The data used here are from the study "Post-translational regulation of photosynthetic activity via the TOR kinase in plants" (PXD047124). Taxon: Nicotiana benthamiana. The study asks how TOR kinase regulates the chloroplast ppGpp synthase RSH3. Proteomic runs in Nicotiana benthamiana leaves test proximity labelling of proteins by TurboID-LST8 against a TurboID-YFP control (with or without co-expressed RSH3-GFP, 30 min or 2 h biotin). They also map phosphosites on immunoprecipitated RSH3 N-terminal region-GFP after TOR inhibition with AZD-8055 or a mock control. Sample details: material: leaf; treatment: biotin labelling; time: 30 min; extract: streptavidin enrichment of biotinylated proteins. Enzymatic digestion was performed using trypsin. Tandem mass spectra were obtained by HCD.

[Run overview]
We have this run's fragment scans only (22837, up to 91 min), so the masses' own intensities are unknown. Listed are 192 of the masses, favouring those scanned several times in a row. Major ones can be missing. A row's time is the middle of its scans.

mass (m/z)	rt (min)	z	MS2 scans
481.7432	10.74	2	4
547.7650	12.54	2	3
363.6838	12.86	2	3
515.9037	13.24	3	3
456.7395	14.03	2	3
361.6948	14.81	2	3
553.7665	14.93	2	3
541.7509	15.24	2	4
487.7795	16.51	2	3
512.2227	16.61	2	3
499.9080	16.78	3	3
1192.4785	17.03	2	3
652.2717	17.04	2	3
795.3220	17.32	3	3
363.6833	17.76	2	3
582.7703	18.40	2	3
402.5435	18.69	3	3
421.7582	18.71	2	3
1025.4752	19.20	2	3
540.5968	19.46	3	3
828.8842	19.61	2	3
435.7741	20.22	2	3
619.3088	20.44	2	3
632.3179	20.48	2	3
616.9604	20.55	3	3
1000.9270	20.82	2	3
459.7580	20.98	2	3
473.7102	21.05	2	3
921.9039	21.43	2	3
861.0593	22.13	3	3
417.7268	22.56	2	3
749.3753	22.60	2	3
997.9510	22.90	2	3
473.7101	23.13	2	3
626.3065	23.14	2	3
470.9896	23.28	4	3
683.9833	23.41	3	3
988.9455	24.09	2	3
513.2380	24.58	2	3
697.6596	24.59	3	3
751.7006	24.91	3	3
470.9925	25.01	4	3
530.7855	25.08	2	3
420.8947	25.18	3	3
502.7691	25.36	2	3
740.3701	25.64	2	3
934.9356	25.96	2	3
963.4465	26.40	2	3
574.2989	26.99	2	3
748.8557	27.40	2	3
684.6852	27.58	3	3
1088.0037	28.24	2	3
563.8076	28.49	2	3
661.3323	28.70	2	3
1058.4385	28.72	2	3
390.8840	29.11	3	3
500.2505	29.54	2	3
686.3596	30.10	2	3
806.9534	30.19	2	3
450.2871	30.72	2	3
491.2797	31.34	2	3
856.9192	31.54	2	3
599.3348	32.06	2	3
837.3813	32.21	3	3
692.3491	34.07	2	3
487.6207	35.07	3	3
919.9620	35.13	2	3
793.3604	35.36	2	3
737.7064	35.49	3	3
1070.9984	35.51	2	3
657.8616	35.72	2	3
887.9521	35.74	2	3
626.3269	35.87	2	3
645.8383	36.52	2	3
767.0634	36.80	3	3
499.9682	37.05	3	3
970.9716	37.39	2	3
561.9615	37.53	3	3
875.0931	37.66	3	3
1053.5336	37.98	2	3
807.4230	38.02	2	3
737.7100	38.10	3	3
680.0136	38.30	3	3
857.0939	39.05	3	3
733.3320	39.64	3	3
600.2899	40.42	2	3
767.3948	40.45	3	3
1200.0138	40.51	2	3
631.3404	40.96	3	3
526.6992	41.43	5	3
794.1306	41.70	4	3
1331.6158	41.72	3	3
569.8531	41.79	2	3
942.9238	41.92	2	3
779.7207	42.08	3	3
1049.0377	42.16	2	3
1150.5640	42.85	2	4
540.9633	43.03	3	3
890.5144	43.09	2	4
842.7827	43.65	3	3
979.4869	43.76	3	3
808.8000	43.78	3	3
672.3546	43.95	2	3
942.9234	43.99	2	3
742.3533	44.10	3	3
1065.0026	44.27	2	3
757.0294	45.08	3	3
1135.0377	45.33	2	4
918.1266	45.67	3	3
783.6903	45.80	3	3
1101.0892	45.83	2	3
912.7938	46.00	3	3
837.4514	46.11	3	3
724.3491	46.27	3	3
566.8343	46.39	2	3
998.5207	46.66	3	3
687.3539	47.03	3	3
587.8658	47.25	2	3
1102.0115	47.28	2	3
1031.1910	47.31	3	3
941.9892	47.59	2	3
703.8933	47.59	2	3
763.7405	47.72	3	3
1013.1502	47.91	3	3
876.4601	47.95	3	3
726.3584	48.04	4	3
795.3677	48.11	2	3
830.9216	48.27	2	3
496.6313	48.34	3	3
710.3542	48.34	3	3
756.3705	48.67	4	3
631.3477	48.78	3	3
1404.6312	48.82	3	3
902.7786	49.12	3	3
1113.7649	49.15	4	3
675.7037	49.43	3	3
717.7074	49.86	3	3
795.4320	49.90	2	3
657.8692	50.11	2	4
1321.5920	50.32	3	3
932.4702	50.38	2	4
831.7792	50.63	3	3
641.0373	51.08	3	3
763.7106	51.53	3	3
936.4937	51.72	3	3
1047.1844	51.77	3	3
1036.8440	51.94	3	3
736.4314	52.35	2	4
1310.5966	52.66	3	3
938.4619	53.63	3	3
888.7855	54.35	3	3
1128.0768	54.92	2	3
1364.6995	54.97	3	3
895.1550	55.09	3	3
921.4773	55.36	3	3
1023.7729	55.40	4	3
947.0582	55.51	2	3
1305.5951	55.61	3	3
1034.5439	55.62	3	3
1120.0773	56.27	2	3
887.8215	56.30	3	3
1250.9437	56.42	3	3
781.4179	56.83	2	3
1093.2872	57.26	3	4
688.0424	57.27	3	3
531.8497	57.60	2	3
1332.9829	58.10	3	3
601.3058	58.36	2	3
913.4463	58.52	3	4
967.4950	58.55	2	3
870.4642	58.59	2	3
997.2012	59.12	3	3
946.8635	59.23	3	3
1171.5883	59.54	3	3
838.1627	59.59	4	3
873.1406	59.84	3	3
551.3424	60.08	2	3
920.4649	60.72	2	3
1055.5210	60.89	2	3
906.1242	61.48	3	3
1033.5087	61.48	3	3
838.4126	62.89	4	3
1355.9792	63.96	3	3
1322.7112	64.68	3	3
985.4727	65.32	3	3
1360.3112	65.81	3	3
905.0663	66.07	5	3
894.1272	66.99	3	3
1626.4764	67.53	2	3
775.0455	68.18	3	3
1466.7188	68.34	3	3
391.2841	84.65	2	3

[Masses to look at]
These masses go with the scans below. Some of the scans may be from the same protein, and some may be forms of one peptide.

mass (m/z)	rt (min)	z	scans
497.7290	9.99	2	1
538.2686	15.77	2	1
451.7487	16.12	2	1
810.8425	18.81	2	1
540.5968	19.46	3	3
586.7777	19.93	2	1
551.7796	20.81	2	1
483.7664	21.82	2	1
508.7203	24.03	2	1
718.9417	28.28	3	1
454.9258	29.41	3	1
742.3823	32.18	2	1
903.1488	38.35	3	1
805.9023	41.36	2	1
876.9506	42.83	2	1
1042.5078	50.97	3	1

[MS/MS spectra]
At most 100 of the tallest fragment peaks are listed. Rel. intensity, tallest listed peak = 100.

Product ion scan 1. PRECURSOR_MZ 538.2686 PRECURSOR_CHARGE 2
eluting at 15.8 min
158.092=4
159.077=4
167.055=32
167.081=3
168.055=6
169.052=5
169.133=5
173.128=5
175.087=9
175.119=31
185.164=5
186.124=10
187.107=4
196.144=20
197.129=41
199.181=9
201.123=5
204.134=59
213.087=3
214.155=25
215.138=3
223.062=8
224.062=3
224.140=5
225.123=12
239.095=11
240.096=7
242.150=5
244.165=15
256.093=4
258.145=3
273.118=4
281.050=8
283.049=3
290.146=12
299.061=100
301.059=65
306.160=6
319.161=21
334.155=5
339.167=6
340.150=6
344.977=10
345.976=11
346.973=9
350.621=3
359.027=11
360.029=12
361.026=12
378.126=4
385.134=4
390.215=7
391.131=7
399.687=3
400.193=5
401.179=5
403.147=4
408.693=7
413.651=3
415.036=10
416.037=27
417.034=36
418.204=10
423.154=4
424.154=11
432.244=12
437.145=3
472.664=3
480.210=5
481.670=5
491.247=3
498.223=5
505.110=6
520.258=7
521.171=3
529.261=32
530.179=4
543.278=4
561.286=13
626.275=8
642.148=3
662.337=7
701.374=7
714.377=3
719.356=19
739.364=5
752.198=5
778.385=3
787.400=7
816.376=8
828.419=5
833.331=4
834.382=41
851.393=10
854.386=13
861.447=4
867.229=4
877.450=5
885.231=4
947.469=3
Peptide call: QIDGTELDGK
Estimated probability: 0.99
From: Superoxide dismutase (LOC107805394, W0KRH1, Nicotiana tabacum)
Matched peaks: 204.134 y2, 834.382 y8, 529.261 p-H2O^2, 214.155 a2, 319.161 y3, 719.356 y7, 854.386 b8-H2O, 561.286 y5, 225.123 b2-NH3, 432.244 y4, 186.124 y2-H2O, 816.376 y8-H2O, 626.275 b6-H2O, 662.337 y6, 408.693 y8-H2O^2, 340.150 b3-NH3, 339.167 b3-H2O, 498.223 b5-NH3, 242.150 b2, 224.140 b2-H2O, 739.364 b7-H2O, 543.278 y5-H2O, 403.147 int. DGTE, 187.107 y2-NH3, 947.469 y9

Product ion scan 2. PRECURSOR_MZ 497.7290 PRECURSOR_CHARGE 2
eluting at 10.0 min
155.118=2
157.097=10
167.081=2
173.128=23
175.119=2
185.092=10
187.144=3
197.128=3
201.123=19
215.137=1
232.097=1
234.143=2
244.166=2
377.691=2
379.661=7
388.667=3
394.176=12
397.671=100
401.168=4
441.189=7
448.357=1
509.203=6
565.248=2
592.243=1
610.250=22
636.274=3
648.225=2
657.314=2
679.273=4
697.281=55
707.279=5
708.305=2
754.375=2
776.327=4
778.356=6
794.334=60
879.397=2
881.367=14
Peptide call: ISPSTDC[+57.0215]SK
Estimated probability: 0.99
From: Non-specific lipid-transfer protein (LOC104216445, A0A1U7VQZ7, Nicotiana sylvestris) (or a close relative)
Matched peaks: 397.671 y7^2, 794.334 y7, 697.281 y6, 173.128 a2, 610.250 y5, 201.123 b2, 881.367 y8, 394.176 y3, 185.092 int. SP, 157.097 int. SP-CO, 441.189 y8^2, 509.203 y4, 401.168 int. PSTD, 776.327 y7-H2O, 679.273 y6-H2O, 388.667 y7-H2O^2, 234.143 y2, 648.225 int. PSTDC[+57.0215]S, 167.081 int. SP-H2O, 592.243 y5-H2O

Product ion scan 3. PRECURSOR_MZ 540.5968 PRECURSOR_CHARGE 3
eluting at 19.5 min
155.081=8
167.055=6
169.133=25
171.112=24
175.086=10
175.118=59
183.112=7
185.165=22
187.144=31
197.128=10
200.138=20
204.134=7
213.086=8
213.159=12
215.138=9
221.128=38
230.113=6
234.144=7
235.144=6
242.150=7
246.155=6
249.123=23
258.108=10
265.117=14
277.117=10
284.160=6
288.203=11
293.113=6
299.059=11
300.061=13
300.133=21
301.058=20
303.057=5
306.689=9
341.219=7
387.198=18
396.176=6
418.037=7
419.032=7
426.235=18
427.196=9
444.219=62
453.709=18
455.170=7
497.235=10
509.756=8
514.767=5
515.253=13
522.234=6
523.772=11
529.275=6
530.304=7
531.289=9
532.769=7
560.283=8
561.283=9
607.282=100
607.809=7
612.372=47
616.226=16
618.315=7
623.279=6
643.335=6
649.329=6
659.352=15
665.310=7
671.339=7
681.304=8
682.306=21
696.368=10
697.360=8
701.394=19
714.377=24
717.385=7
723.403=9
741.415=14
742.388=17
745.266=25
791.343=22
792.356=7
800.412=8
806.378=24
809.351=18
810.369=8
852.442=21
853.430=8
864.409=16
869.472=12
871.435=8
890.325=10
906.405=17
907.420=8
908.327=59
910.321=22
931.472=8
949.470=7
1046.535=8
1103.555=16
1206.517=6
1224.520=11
Peptide call: AKPVSSGSPW[+15.9949]YGPDR
Estimated probability: 0.75
From: Chlorophyll a-b binding protein 16, chloroplastic (CAB16, P27492, Nicotiana tabacum) (or a close relative), if the peptide is right
Matched peaks: 607.282 y5, 444.219 y4, 175.118 y1, 714.377 b8, 791.343 y6-H2O, 200.138 b2, 387.198 y3, 453.709 y7^2, 809.351 y6, 906.405 y7, 1224.520 y11, 696.368 b8-H2O, 427.196 y4-NH3, 183.112 b2-NH3, 242.150 b5^2, 396.176 y6-H2O^2, 284.160 int. PVS, 1206.517 y11-H2O

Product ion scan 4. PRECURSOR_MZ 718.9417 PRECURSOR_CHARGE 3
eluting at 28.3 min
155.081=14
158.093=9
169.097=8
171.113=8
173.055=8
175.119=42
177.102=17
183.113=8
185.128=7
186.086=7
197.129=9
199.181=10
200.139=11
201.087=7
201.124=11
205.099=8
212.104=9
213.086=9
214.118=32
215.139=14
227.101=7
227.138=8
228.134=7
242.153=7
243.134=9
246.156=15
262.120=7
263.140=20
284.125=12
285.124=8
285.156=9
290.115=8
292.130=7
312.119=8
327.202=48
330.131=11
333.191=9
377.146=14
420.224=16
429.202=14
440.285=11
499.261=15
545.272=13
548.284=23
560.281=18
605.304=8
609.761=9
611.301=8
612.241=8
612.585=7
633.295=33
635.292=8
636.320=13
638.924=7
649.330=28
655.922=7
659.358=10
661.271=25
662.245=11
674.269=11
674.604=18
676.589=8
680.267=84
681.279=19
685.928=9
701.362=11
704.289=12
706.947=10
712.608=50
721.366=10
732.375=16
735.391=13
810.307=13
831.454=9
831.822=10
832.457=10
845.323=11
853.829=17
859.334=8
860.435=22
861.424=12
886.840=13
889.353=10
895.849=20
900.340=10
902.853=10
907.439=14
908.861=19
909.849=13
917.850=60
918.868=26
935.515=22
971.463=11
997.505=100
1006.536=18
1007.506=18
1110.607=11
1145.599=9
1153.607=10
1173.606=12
Peptide call: no reliable match

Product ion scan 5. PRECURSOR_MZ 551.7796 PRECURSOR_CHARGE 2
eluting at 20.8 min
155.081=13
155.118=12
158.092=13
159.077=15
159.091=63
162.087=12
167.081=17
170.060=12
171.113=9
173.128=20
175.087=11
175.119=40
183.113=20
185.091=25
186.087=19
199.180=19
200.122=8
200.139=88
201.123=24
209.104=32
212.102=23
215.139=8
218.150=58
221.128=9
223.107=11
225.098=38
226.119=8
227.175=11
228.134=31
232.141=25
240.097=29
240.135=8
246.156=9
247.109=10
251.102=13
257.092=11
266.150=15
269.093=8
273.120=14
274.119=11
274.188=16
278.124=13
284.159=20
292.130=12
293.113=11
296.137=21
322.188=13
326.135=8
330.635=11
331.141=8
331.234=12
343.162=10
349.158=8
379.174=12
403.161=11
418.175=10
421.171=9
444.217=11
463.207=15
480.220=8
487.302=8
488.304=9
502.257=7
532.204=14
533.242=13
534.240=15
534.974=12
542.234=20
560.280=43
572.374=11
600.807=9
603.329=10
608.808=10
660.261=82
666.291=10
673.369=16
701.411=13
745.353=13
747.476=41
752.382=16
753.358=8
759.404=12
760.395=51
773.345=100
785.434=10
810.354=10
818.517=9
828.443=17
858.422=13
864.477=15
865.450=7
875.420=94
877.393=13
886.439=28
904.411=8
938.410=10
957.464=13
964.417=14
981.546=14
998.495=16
Peptide call: NLDSLNVDGR
Estimated probability: 0.99
From: Quinone oxidoreductase PIG3 (LOC107829020, A0A1S4DEZ2, Nicotiana tabacum)
Matched peaks: 875.420 y8, 200.139 a2, 760.395 y7, 560.280 y5, 175.119 y1, 228.134 b2, 232.141 y2, 673.369 y6, 158.092 y1-NH3, 343.162 b3, 326.135 b3-NH3

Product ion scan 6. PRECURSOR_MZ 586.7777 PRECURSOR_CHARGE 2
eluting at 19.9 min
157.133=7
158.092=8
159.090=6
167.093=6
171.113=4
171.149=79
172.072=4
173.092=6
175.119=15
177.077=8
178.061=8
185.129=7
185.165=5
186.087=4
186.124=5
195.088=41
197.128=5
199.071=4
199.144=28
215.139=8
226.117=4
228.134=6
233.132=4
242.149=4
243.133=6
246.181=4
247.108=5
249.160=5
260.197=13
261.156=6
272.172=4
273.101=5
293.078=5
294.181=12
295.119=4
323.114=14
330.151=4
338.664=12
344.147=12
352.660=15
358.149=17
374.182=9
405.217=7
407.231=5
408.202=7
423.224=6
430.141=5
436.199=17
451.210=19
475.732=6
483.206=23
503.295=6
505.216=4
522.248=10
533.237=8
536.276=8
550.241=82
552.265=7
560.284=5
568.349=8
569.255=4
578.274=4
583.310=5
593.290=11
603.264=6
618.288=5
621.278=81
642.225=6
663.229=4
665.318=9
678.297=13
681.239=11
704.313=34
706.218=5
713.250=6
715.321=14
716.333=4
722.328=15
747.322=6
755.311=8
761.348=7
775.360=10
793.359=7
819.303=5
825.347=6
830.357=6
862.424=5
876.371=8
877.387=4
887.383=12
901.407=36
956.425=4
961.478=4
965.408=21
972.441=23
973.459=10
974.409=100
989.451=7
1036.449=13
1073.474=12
Peptide call: VVSGDYEEFK
Estimated probability: 0.99
From: Poly(U)-specific endoribonuclease-B (LOC104225777, A0A1U7WBC2, Nicotiana sylvestris)
Matched peaks: 974.409 y8, 171.149 a2, 199.144 b2, 715.321 y5, 1073.474 y9, 294.181 y2, 887.383 y7, 552.265 y4, 405.217 y3-H2O, 423.224 y3, 830.357 y6

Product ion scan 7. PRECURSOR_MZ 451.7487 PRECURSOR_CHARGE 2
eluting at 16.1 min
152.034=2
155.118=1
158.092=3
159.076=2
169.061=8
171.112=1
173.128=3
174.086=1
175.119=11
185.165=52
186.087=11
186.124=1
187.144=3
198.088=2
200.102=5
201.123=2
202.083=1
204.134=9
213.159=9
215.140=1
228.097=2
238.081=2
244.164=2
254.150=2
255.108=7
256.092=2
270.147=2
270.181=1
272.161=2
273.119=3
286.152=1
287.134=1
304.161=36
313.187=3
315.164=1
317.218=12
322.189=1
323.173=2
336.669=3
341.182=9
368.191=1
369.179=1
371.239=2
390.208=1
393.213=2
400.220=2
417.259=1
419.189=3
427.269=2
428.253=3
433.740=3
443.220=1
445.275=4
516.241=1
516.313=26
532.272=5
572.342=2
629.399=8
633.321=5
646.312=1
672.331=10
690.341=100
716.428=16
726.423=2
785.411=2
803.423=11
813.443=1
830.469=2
Peptide call: VIGTLDER
Estimated probability: 0.99
From: Sedoheptulose-1,7-bisphosphatase, chloroplastic (LOC104229188, A0A1U7WNB8, Nicotiana sylvestris)
Matched peaks: 690.341 y6, 185.165 a2, 304.161 y2, 175.119 y1, 803.423 y7, 672.331 y6-H2O, 213.159 b2, 633.321 y5, 532.272 y4, 419.189 y3, 187.144 int. TL-CO, 336.669 y6-H2O^2, 158.092 y1-NH3, 272.161 int. IGT, 393.213 y7-H2O^2, 785.411 y7-H2O, 254.150 int. IGT-H2O, 159.076 int. GT, 287.134 y2-NH3, 270.181 b3, 286.152 y2-H2O, 171.112 int. IG, 215.140 int. TL
Looks chimeric with: ANSLAQLGK, 2+, precursor 451.26. Ions: 186.087 b2, 204.134 y2, 273.119 b3, 317.218 y3, 445.275 y4, 516.313 y5, 629.399 y6, 716.428 y7, 830.469 y8

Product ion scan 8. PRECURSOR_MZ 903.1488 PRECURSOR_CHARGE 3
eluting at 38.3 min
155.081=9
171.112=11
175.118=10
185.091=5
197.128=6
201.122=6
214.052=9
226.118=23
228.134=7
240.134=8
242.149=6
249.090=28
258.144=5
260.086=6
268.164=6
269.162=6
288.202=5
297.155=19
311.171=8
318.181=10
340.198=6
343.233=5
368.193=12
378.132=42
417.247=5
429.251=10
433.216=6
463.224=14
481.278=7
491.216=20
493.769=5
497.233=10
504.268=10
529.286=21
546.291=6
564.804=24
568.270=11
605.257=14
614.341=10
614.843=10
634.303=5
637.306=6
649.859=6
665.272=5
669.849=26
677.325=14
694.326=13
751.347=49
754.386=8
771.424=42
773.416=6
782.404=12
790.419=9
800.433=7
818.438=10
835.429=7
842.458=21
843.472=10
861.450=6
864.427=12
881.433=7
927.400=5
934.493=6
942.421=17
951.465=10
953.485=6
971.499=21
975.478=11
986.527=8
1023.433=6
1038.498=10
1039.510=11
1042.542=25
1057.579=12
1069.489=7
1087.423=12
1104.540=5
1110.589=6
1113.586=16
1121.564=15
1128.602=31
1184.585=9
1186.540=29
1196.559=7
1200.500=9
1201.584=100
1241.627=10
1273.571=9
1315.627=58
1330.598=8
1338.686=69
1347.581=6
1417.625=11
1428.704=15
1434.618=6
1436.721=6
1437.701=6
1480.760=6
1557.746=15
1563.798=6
Peptide call: LGVTAASFAPAAVAAAPGAAAEAPAVVEEK
Estimated probability: 0.60
Runners-up: LGVTAASFAPAAAVAAPGAAAEAPAVVEEK (0.30)
The order of two neighbouring residues is in doubt.
From: a variant or close relative of Large ribosomal subunit protein bL12c (P36688, Nicotiana sylvestris), if the peptide is right
Matched peaks, assuming the first: 1338.686 y14, 771.424 y7, 669.849 y14^2, 1042.542 y10, 226.118 int. APG, 842.458 y8, 971.499 y9, 297.155 int. AAPG, 1113.586 y11, 1057.579 b12, 368.193 int. PGAAA, 171.112 b2, 1241.627 y13, 818.438 b9, 504.268 y4, 497.233 int. PGAAAE, 240.134 int. APA, 311.171 int. APAA, 754.386 y7-NH3, 986.527 b11, 800.433 b9-H2O, 481.278 int. PAAVAA, 242.149 int. AAV, 268.164 int. PAV, 861.450 y19^2, 1480.760 y16, 953.485 y9-H2O, 258.144 y2-H2O
Looks chimeric with: TM[+15.9949]EINPENAIMEELR, 2+, precursor 903.42. Ions: 175.118 y1, 249.090 b2, 288.202 y2, 378.132 b3, 417.247 y3, 491.216 b4, 605.257 b5, 677.325 y5, 1104.540 y9, 1201.584 y10, 1315.627 y11, 1428.704 y12, 1557.746 y13

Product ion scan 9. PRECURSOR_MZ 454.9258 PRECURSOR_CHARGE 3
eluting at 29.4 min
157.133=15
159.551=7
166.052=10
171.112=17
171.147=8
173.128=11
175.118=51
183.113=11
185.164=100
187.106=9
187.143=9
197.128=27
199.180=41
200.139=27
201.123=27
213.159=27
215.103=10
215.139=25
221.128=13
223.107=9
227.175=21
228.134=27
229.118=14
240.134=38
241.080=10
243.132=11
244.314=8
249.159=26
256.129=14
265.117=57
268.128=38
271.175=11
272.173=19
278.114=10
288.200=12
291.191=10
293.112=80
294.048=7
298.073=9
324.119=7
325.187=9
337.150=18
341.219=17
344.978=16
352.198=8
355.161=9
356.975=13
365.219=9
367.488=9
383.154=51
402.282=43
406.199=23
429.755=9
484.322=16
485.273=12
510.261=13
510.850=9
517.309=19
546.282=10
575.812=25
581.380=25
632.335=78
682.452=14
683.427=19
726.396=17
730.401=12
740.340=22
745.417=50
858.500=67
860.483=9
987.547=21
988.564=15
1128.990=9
Peptide call: VIYELIDDVRK
Estimated probability: 0.99
From: Translation initiation factor IF-2, chloroplastic (LOC104238149, A0A1U7XF93, Nicotiana sylvestris)
Matched peaks: 185.164 a2, 632.335 y5, 858.500 y7, 745.417 y6, 402.282 y3, 213.159 b2, 575.812 y9^2, 406.199 int. IYE, 987.547 y8, 517.309 y4, 485.273 y8-H2O^2, 429.755 y7^2

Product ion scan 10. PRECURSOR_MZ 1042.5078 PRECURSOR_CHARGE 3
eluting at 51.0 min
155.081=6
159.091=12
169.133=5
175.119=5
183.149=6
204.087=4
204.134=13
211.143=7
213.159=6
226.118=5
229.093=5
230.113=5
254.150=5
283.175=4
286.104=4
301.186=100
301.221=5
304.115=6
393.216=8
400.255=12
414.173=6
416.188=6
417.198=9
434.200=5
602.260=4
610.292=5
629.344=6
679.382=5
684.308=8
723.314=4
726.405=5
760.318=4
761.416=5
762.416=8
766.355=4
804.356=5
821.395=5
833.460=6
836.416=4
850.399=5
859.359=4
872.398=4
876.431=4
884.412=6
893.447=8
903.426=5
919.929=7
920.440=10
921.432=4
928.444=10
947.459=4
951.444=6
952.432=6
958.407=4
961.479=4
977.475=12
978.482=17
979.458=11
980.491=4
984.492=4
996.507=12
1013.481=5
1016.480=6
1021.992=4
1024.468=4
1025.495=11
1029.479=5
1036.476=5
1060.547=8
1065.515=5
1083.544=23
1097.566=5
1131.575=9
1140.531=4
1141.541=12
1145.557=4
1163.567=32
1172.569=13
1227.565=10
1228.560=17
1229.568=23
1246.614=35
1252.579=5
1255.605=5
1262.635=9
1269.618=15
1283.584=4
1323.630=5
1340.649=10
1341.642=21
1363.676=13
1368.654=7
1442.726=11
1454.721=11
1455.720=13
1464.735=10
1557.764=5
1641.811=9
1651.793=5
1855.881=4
Peptide call: GPLENLADHLADPVNNNAWSYATNFVPGK picked at isotope +1
Estimated probability: 0.80
Runners-up: GPLENLADHLADPVN[+0.9840]NNAWSYATNFVPGK (0.05)
Either deamidation, or the instrument picked a heavier isotope.
From: Chlorophyll a-b binding protein 16, chloroplastic (CAB16, P27492, Nicotiana tabacum) (or a close relative)
Matched peaks, assuming the first: 301.186 y3, 1246.614 b12, 1229.568 b12-NH3, 1083.544 y10, 1341.642 y12 M+1, 1269.618 y11, 204.134 y2, 1455.720 y13 M+1, 159.091 imm. W, 400.255 y4, 996.507 y9, 1454.721 y13, 1442.726 b14, 928.444 b18^2, 1340.649 y12, 1131.575 b11, 1060.547 b10, 762.416 y7, 211.143 int. PL, 919.929 b18-NH3^2, 884.412 b17-NH3^2, 155.081 b2, 833.460 y8, 414.173 int. NNNA, 183.149 int. PL-CO, 434.200 int. ATNF, 610.292 int. PVNNNA, 229.093 int. NN, 1065.515 y10-H2O, 1323.630 y12-NH3, 1252.579 y11-NH3, 254.150 int. VPG, 1855.881 b18, 1024.468 y19-NH3^2, 947.459 b9, 283.175 y3-H2O

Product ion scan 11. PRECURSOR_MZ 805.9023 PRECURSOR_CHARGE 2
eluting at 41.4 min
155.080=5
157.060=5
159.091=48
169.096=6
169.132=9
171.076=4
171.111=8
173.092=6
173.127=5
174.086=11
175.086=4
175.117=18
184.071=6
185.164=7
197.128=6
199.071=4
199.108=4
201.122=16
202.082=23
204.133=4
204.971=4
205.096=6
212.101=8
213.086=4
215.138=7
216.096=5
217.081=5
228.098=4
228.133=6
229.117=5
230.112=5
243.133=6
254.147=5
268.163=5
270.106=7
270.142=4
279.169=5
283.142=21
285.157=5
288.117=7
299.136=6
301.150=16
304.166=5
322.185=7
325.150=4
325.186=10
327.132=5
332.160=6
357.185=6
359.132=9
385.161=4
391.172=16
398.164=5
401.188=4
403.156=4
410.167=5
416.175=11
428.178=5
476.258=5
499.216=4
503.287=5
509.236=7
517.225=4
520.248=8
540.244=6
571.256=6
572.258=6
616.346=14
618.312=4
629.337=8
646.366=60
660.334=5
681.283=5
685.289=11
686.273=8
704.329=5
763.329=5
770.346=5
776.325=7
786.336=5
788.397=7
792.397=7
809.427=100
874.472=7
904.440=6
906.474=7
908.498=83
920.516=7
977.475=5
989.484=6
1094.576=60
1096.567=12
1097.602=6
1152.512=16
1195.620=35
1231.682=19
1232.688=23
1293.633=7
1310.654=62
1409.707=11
Peptide call: NSVDTWVYPNLFR
Estimated probability: 0.99
From: 4-alpha-glucanotransferase DPE2 (LOC107798208, A0AC58TLN6, Nicotiana tabacum)
Matched peaks: 809.427 y6, 908.498 y7, 1310.654 y10, 1094.576 y8, 646.366 y5, 159.091 imm. W, 1195.620 y9, 202.082 b2, 283.142 b3-H2O, 175.117 y1, 301.150 b3, 685.289 b6-H2O, 174.086 a2, 1409.707 y11, 416.175 b4, 325.186 int. PNL, 686.273 b6-NH3, 212.101 int. PN, 629.337 y5-NH3, 1293.633 y10-NH3, 792.397 y6-NH3, 322.185 y2, 184.071 b2-H2O, 228.133 int. NL, 398.164 b4-H2O, 217.081 int. DT, 199.071 int. DT-H2O, 499.216 b5-H2O, 517.225 b5

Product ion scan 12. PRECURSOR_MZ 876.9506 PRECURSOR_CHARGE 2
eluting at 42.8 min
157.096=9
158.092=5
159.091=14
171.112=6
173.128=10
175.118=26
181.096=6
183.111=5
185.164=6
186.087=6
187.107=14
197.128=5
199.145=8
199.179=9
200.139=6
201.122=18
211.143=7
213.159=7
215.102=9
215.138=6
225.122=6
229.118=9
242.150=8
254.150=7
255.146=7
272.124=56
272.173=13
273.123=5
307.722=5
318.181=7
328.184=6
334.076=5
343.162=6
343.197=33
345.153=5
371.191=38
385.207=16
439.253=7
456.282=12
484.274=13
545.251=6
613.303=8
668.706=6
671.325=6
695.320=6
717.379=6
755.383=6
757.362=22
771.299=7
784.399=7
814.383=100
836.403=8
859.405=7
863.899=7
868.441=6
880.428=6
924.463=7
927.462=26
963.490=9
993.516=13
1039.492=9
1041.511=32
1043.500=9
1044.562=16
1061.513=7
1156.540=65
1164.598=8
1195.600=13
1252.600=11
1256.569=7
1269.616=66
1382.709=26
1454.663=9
Peptide call: GVDVILDNIGGSYFQR
Estimated probability: 0.99
From: Quinone oxidoreductase PIG3 (LOC107829020, A0A1S4DEZ2, Nicotiana tabacum)
Matched peaks: 814.383 y7, 1269.616 y11, 1156.540 y10, 272.124 b3, 371.191 b4, 343.197 a4, 1041.511 y9, 1382.709 y12, 175.118 y1, 927.462 y8, 757.362 y6, 201.122 int. LD-CO, 187.107 int. VD-CO, 484.274 b5, 456.282 a5, 1252.600 y11-NH3, 215.102 int. VD, 229.118 int. LD, 157.096 b2, 613.303 y4, 213.159 int. VI, 185.164 int. VI-CO, 868.441 p-NH3^2, 343.162 int. LDN, 328.184 int. DVI, 171.112 int. IG, 158.092 y1-NH3

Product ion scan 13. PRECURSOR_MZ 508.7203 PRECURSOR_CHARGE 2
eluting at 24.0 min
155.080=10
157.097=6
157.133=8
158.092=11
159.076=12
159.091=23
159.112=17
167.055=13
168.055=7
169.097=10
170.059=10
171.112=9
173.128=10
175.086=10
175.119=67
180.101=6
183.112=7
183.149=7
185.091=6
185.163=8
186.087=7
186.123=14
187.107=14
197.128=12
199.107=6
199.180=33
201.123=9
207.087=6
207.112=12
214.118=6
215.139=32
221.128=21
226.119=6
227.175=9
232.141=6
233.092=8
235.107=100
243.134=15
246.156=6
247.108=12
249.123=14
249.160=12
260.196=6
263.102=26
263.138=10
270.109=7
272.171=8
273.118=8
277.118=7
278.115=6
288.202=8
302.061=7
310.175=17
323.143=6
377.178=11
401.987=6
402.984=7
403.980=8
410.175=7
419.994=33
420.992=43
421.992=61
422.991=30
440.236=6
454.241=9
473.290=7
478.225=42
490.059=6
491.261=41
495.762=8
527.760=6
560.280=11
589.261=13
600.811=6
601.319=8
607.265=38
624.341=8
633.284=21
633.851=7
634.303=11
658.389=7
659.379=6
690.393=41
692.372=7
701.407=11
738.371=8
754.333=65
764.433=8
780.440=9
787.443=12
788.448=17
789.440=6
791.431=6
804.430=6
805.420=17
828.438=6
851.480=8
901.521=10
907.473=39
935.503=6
Peptide call: DFFETSDR
Estimated probability: 0.98
From: 4-alpha-glucanotransferase DPE2 (LOC107798208, A0AC58TLN6, Nicotiana tabacum)
Matched peaks: 235.107 a2, 175.119 y1, 754.333 y6, 478.225 y4, 607.265 y5, 263.102 b2, 589.261 y5-H2O, 377.178 y3, 158.092 y1-NH3, 273.118 y2-NH3, 410.175 b3

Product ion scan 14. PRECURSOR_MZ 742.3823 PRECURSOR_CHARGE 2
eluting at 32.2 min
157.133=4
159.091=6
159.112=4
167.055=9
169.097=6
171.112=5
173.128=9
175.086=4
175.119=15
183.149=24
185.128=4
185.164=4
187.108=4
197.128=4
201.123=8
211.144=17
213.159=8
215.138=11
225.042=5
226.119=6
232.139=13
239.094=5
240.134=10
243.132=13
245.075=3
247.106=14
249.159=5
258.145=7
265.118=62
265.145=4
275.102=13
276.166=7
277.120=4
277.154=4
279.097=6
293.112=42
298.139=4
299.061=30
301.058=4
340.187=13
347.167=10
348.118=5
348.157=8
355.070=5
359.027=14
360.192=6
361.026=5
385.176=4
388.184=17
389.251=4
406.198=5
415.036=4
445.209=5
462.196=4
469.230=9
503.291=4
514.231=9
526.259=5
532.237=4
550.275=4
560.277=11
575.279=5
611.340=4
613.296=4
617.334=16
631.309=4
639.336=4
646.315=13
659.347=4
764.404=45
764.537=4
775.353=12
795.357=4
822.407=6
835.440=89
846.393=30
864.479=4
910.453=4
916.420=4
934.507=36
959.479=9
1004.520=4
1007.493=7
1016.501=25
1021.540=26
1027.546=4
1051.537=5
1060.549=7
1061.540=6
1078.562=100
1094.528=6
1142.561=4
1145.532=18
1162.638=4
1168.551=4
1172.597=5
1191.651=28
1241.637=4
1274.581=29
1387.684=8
Peptide call: EYLGSVAFNNITR
Estimated probability: 0.99
From: Cytochrome P450 98A2-like (LOC104216569, A0A1U7VA94, Nicotiana sylvestris)
Matched peaks: 1078.562 y10, 835.440 y7, 265.118 a2, 764.404 y6, 293.112 b2, 934.507 y8, 1191.651 y11, 1021.540 y9, 388.184 b3-H2O, 617.334 y5, 175.119 y1, 275.102 b2-H2O, 215.138 int. IT, 240.134 int. LGS-H2O, 276.166 y2, 258.145 int. LGS, 1060.549 y10-H2O, 1061.540 y10-NH3, 169.097 int. SV-H2O, 171.112 int. LG, 445.209 b4-H2O, 249.159 int. YL-CO, 406.198 b3, 159.112 int. SV-CO, 1004.520 y9-NH3, 197.128 int. IT-H2O, 503.291 y4, 187.108 int. SV, 532.237 b5-H2O, 277.154 int. YL, 631.309 b6-H2O, 389.251 y3

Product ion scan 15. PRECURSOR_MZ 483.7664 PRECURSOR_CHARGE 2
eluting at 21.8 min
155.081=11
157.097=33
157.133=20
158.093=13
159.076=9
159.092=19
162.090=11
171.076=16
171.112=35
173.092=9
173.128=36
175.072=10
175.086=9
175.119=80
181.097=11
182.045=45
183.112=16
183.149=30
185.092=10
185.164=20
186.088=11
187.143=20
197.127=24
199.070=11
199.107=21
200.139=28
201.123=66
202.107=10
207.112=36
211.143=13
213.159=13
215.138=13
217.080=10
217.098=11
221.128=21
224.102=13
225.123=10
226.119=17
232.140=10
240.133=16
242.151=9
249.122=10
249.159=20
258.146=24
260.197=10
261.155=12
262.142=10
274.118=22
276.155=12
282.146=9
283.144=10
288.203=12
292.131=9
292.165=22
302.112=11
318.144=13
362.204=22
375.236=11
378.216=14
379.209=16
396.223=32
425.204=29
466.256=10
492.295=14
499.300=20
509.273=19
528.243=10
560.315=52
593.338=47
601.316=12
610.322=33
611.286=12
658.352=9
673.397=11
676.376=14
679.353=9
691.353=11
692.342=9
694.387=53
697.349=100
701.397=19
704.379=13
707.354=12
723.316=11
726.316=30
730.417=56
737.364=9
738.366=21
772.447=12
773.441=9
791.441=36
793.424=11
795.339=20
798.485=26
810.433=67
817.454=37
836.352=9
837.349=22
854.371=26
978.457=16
Peptide call: GVLSTFSQK
Estimated probability: 0.99
From: Uncharacterized protein LOC104233510 (LOC104233510, A0A1U7XE32, Nicotiana sylvestris)
Matched peaks: 697.349 y6, 810.433 y7, 157.097 b2, 610.322 y5, 258.146 y2-NH3, 362.204 y3, 509.273 y4, 793.424 y7-NH3, 679.353 y6-H2O

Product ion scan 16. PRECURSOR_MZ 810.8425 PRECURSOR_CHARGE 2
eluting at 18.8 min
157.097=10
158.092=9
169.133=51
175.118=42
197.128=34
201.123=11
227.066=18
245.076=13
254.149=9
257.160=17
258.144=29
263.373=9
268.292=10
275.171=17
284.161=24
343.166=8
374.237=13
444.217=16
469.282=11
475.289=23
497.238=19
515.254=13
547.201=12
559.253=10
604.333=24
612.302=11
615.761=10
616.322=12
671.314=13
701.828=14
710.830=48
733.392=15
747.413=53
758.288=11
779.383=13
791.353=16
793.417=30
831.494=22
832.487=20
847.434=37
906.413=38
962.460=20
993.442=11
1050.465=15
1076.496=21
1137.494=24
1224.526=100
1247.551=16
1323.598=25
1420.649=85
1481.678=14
Peptide call: EDEGNNDGWETVQK
Estimated probability: 0.99
From: Poly(U)-specific endoribonuclease-B (LOC104225777, A0A1U7WBC2, Nicotiana sylvestris)
Matched peaks: 847.434 y7, 258.144 y2-NH3, 604.333 y5, 475.289 y4, 1076.496 y9, 962.460 y8, 227.066 b2-H2O, 257.160 y2-H2O, 275.171 y2, 1247.551 y11, 374.237 y3, 245.076 b2, 615.761 y11-NH3^2

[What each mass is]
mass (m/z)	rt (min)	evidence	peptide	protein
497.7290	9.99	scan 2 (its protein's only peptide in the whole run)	ISPSTDC[+57.0215]SK	Non-specific lipid-transfer protein (A0A1U7VQZ7) (or a close relative) (rests on one peptide)
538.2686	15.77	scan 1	QIDGTELDGK	Superoxide dismutase (W0KRH1)
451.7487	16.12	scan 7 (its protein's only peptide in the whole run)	VIGTLDER	Sedoheptulose-1,7-bisphosphatase, chloroplastic (A0A1U7WNB8) (rests on one peptide)
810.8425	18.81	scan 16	EDEGNNDGWETVQK	Poly(U)-specific endoribonuclease-B (A0A1U7WBC2)
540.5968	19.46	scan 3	AKPVSSGSPW[+15.9949]YGPDR (uncertain)	CAB16 (or a close relative), if the peptide is right
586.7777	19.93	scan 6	VVSGDYEEFK	Poly(U)-specific endoribonuclease-B (A0A1U7WBC2)
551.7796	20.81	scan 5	NLDSLNVDGR	Quinone oxidoreductase PIG3 (A0A1S4DEZ2)
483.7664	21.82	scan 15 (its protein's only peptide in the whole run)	GVLSTFSQK	Uncharacterized protein LOC104233510 (A0A1U7XE32) (rests on one peptide)
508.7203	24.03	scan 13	DFFETSDR	4-alpha-glucanotransferase DPE2 (A0AC58TLN6)
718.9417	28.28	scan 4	no label	-
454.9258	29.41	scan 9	VIYELIDDVRK	Translation initiation factor IF-2, chloroplastic (A0A1U7XF93)
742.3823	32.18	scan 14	EYLGSVAFNNITR	Cytochrome P450 98A2-like (A0A1U7VA94)
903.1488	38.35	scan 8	LGVTAASFAPAAVAAAPGAAAEAPAVVEEK (uncertain)	a variant or close relative of Large ribosomal subunit protein bL12c (P36688), if the peptide is right
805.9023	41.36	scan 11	NSVDTWVYPNLFR	4-alpha-glucanotransferase DPE2 (A0AC58TLN6)
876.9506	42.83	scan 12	GVDVILDNIGGSYFQR	Quinone oxidoreductase PIG3 (A0A1S4DEZ2)
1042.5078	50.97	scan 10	GPLENLADHLADPVNNNAWSYATNFVPGK picked at isotope +1 (uncertain)	CAB16 (or a close relative)

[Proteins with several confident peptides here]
- Scans 5 and 12: 2 peptides of Quinone oxidoreductase PIG3 (LOC107829020, A0A1S4DEZ2, Nicotiana tabacum). These scans cover residues 208-233 of its 325 residues.
- Scans 6 and 16: 2 peptides of Poly(U)-specific endoribonuclease-B (LOC104225777, A0A1U7WBC2, Nicotiana sylvestris). These scans cover residues 104-117 and 272-281 of its 429 residues.
- Scans 11 and 13: 2 peptides of 4-alpha-glucanotransferase DPE2 (LOC107798208, A0AC58TLN6, Nicotiana tabacum). These scans cover residues 418-425 and 492-504 of its 966 residues.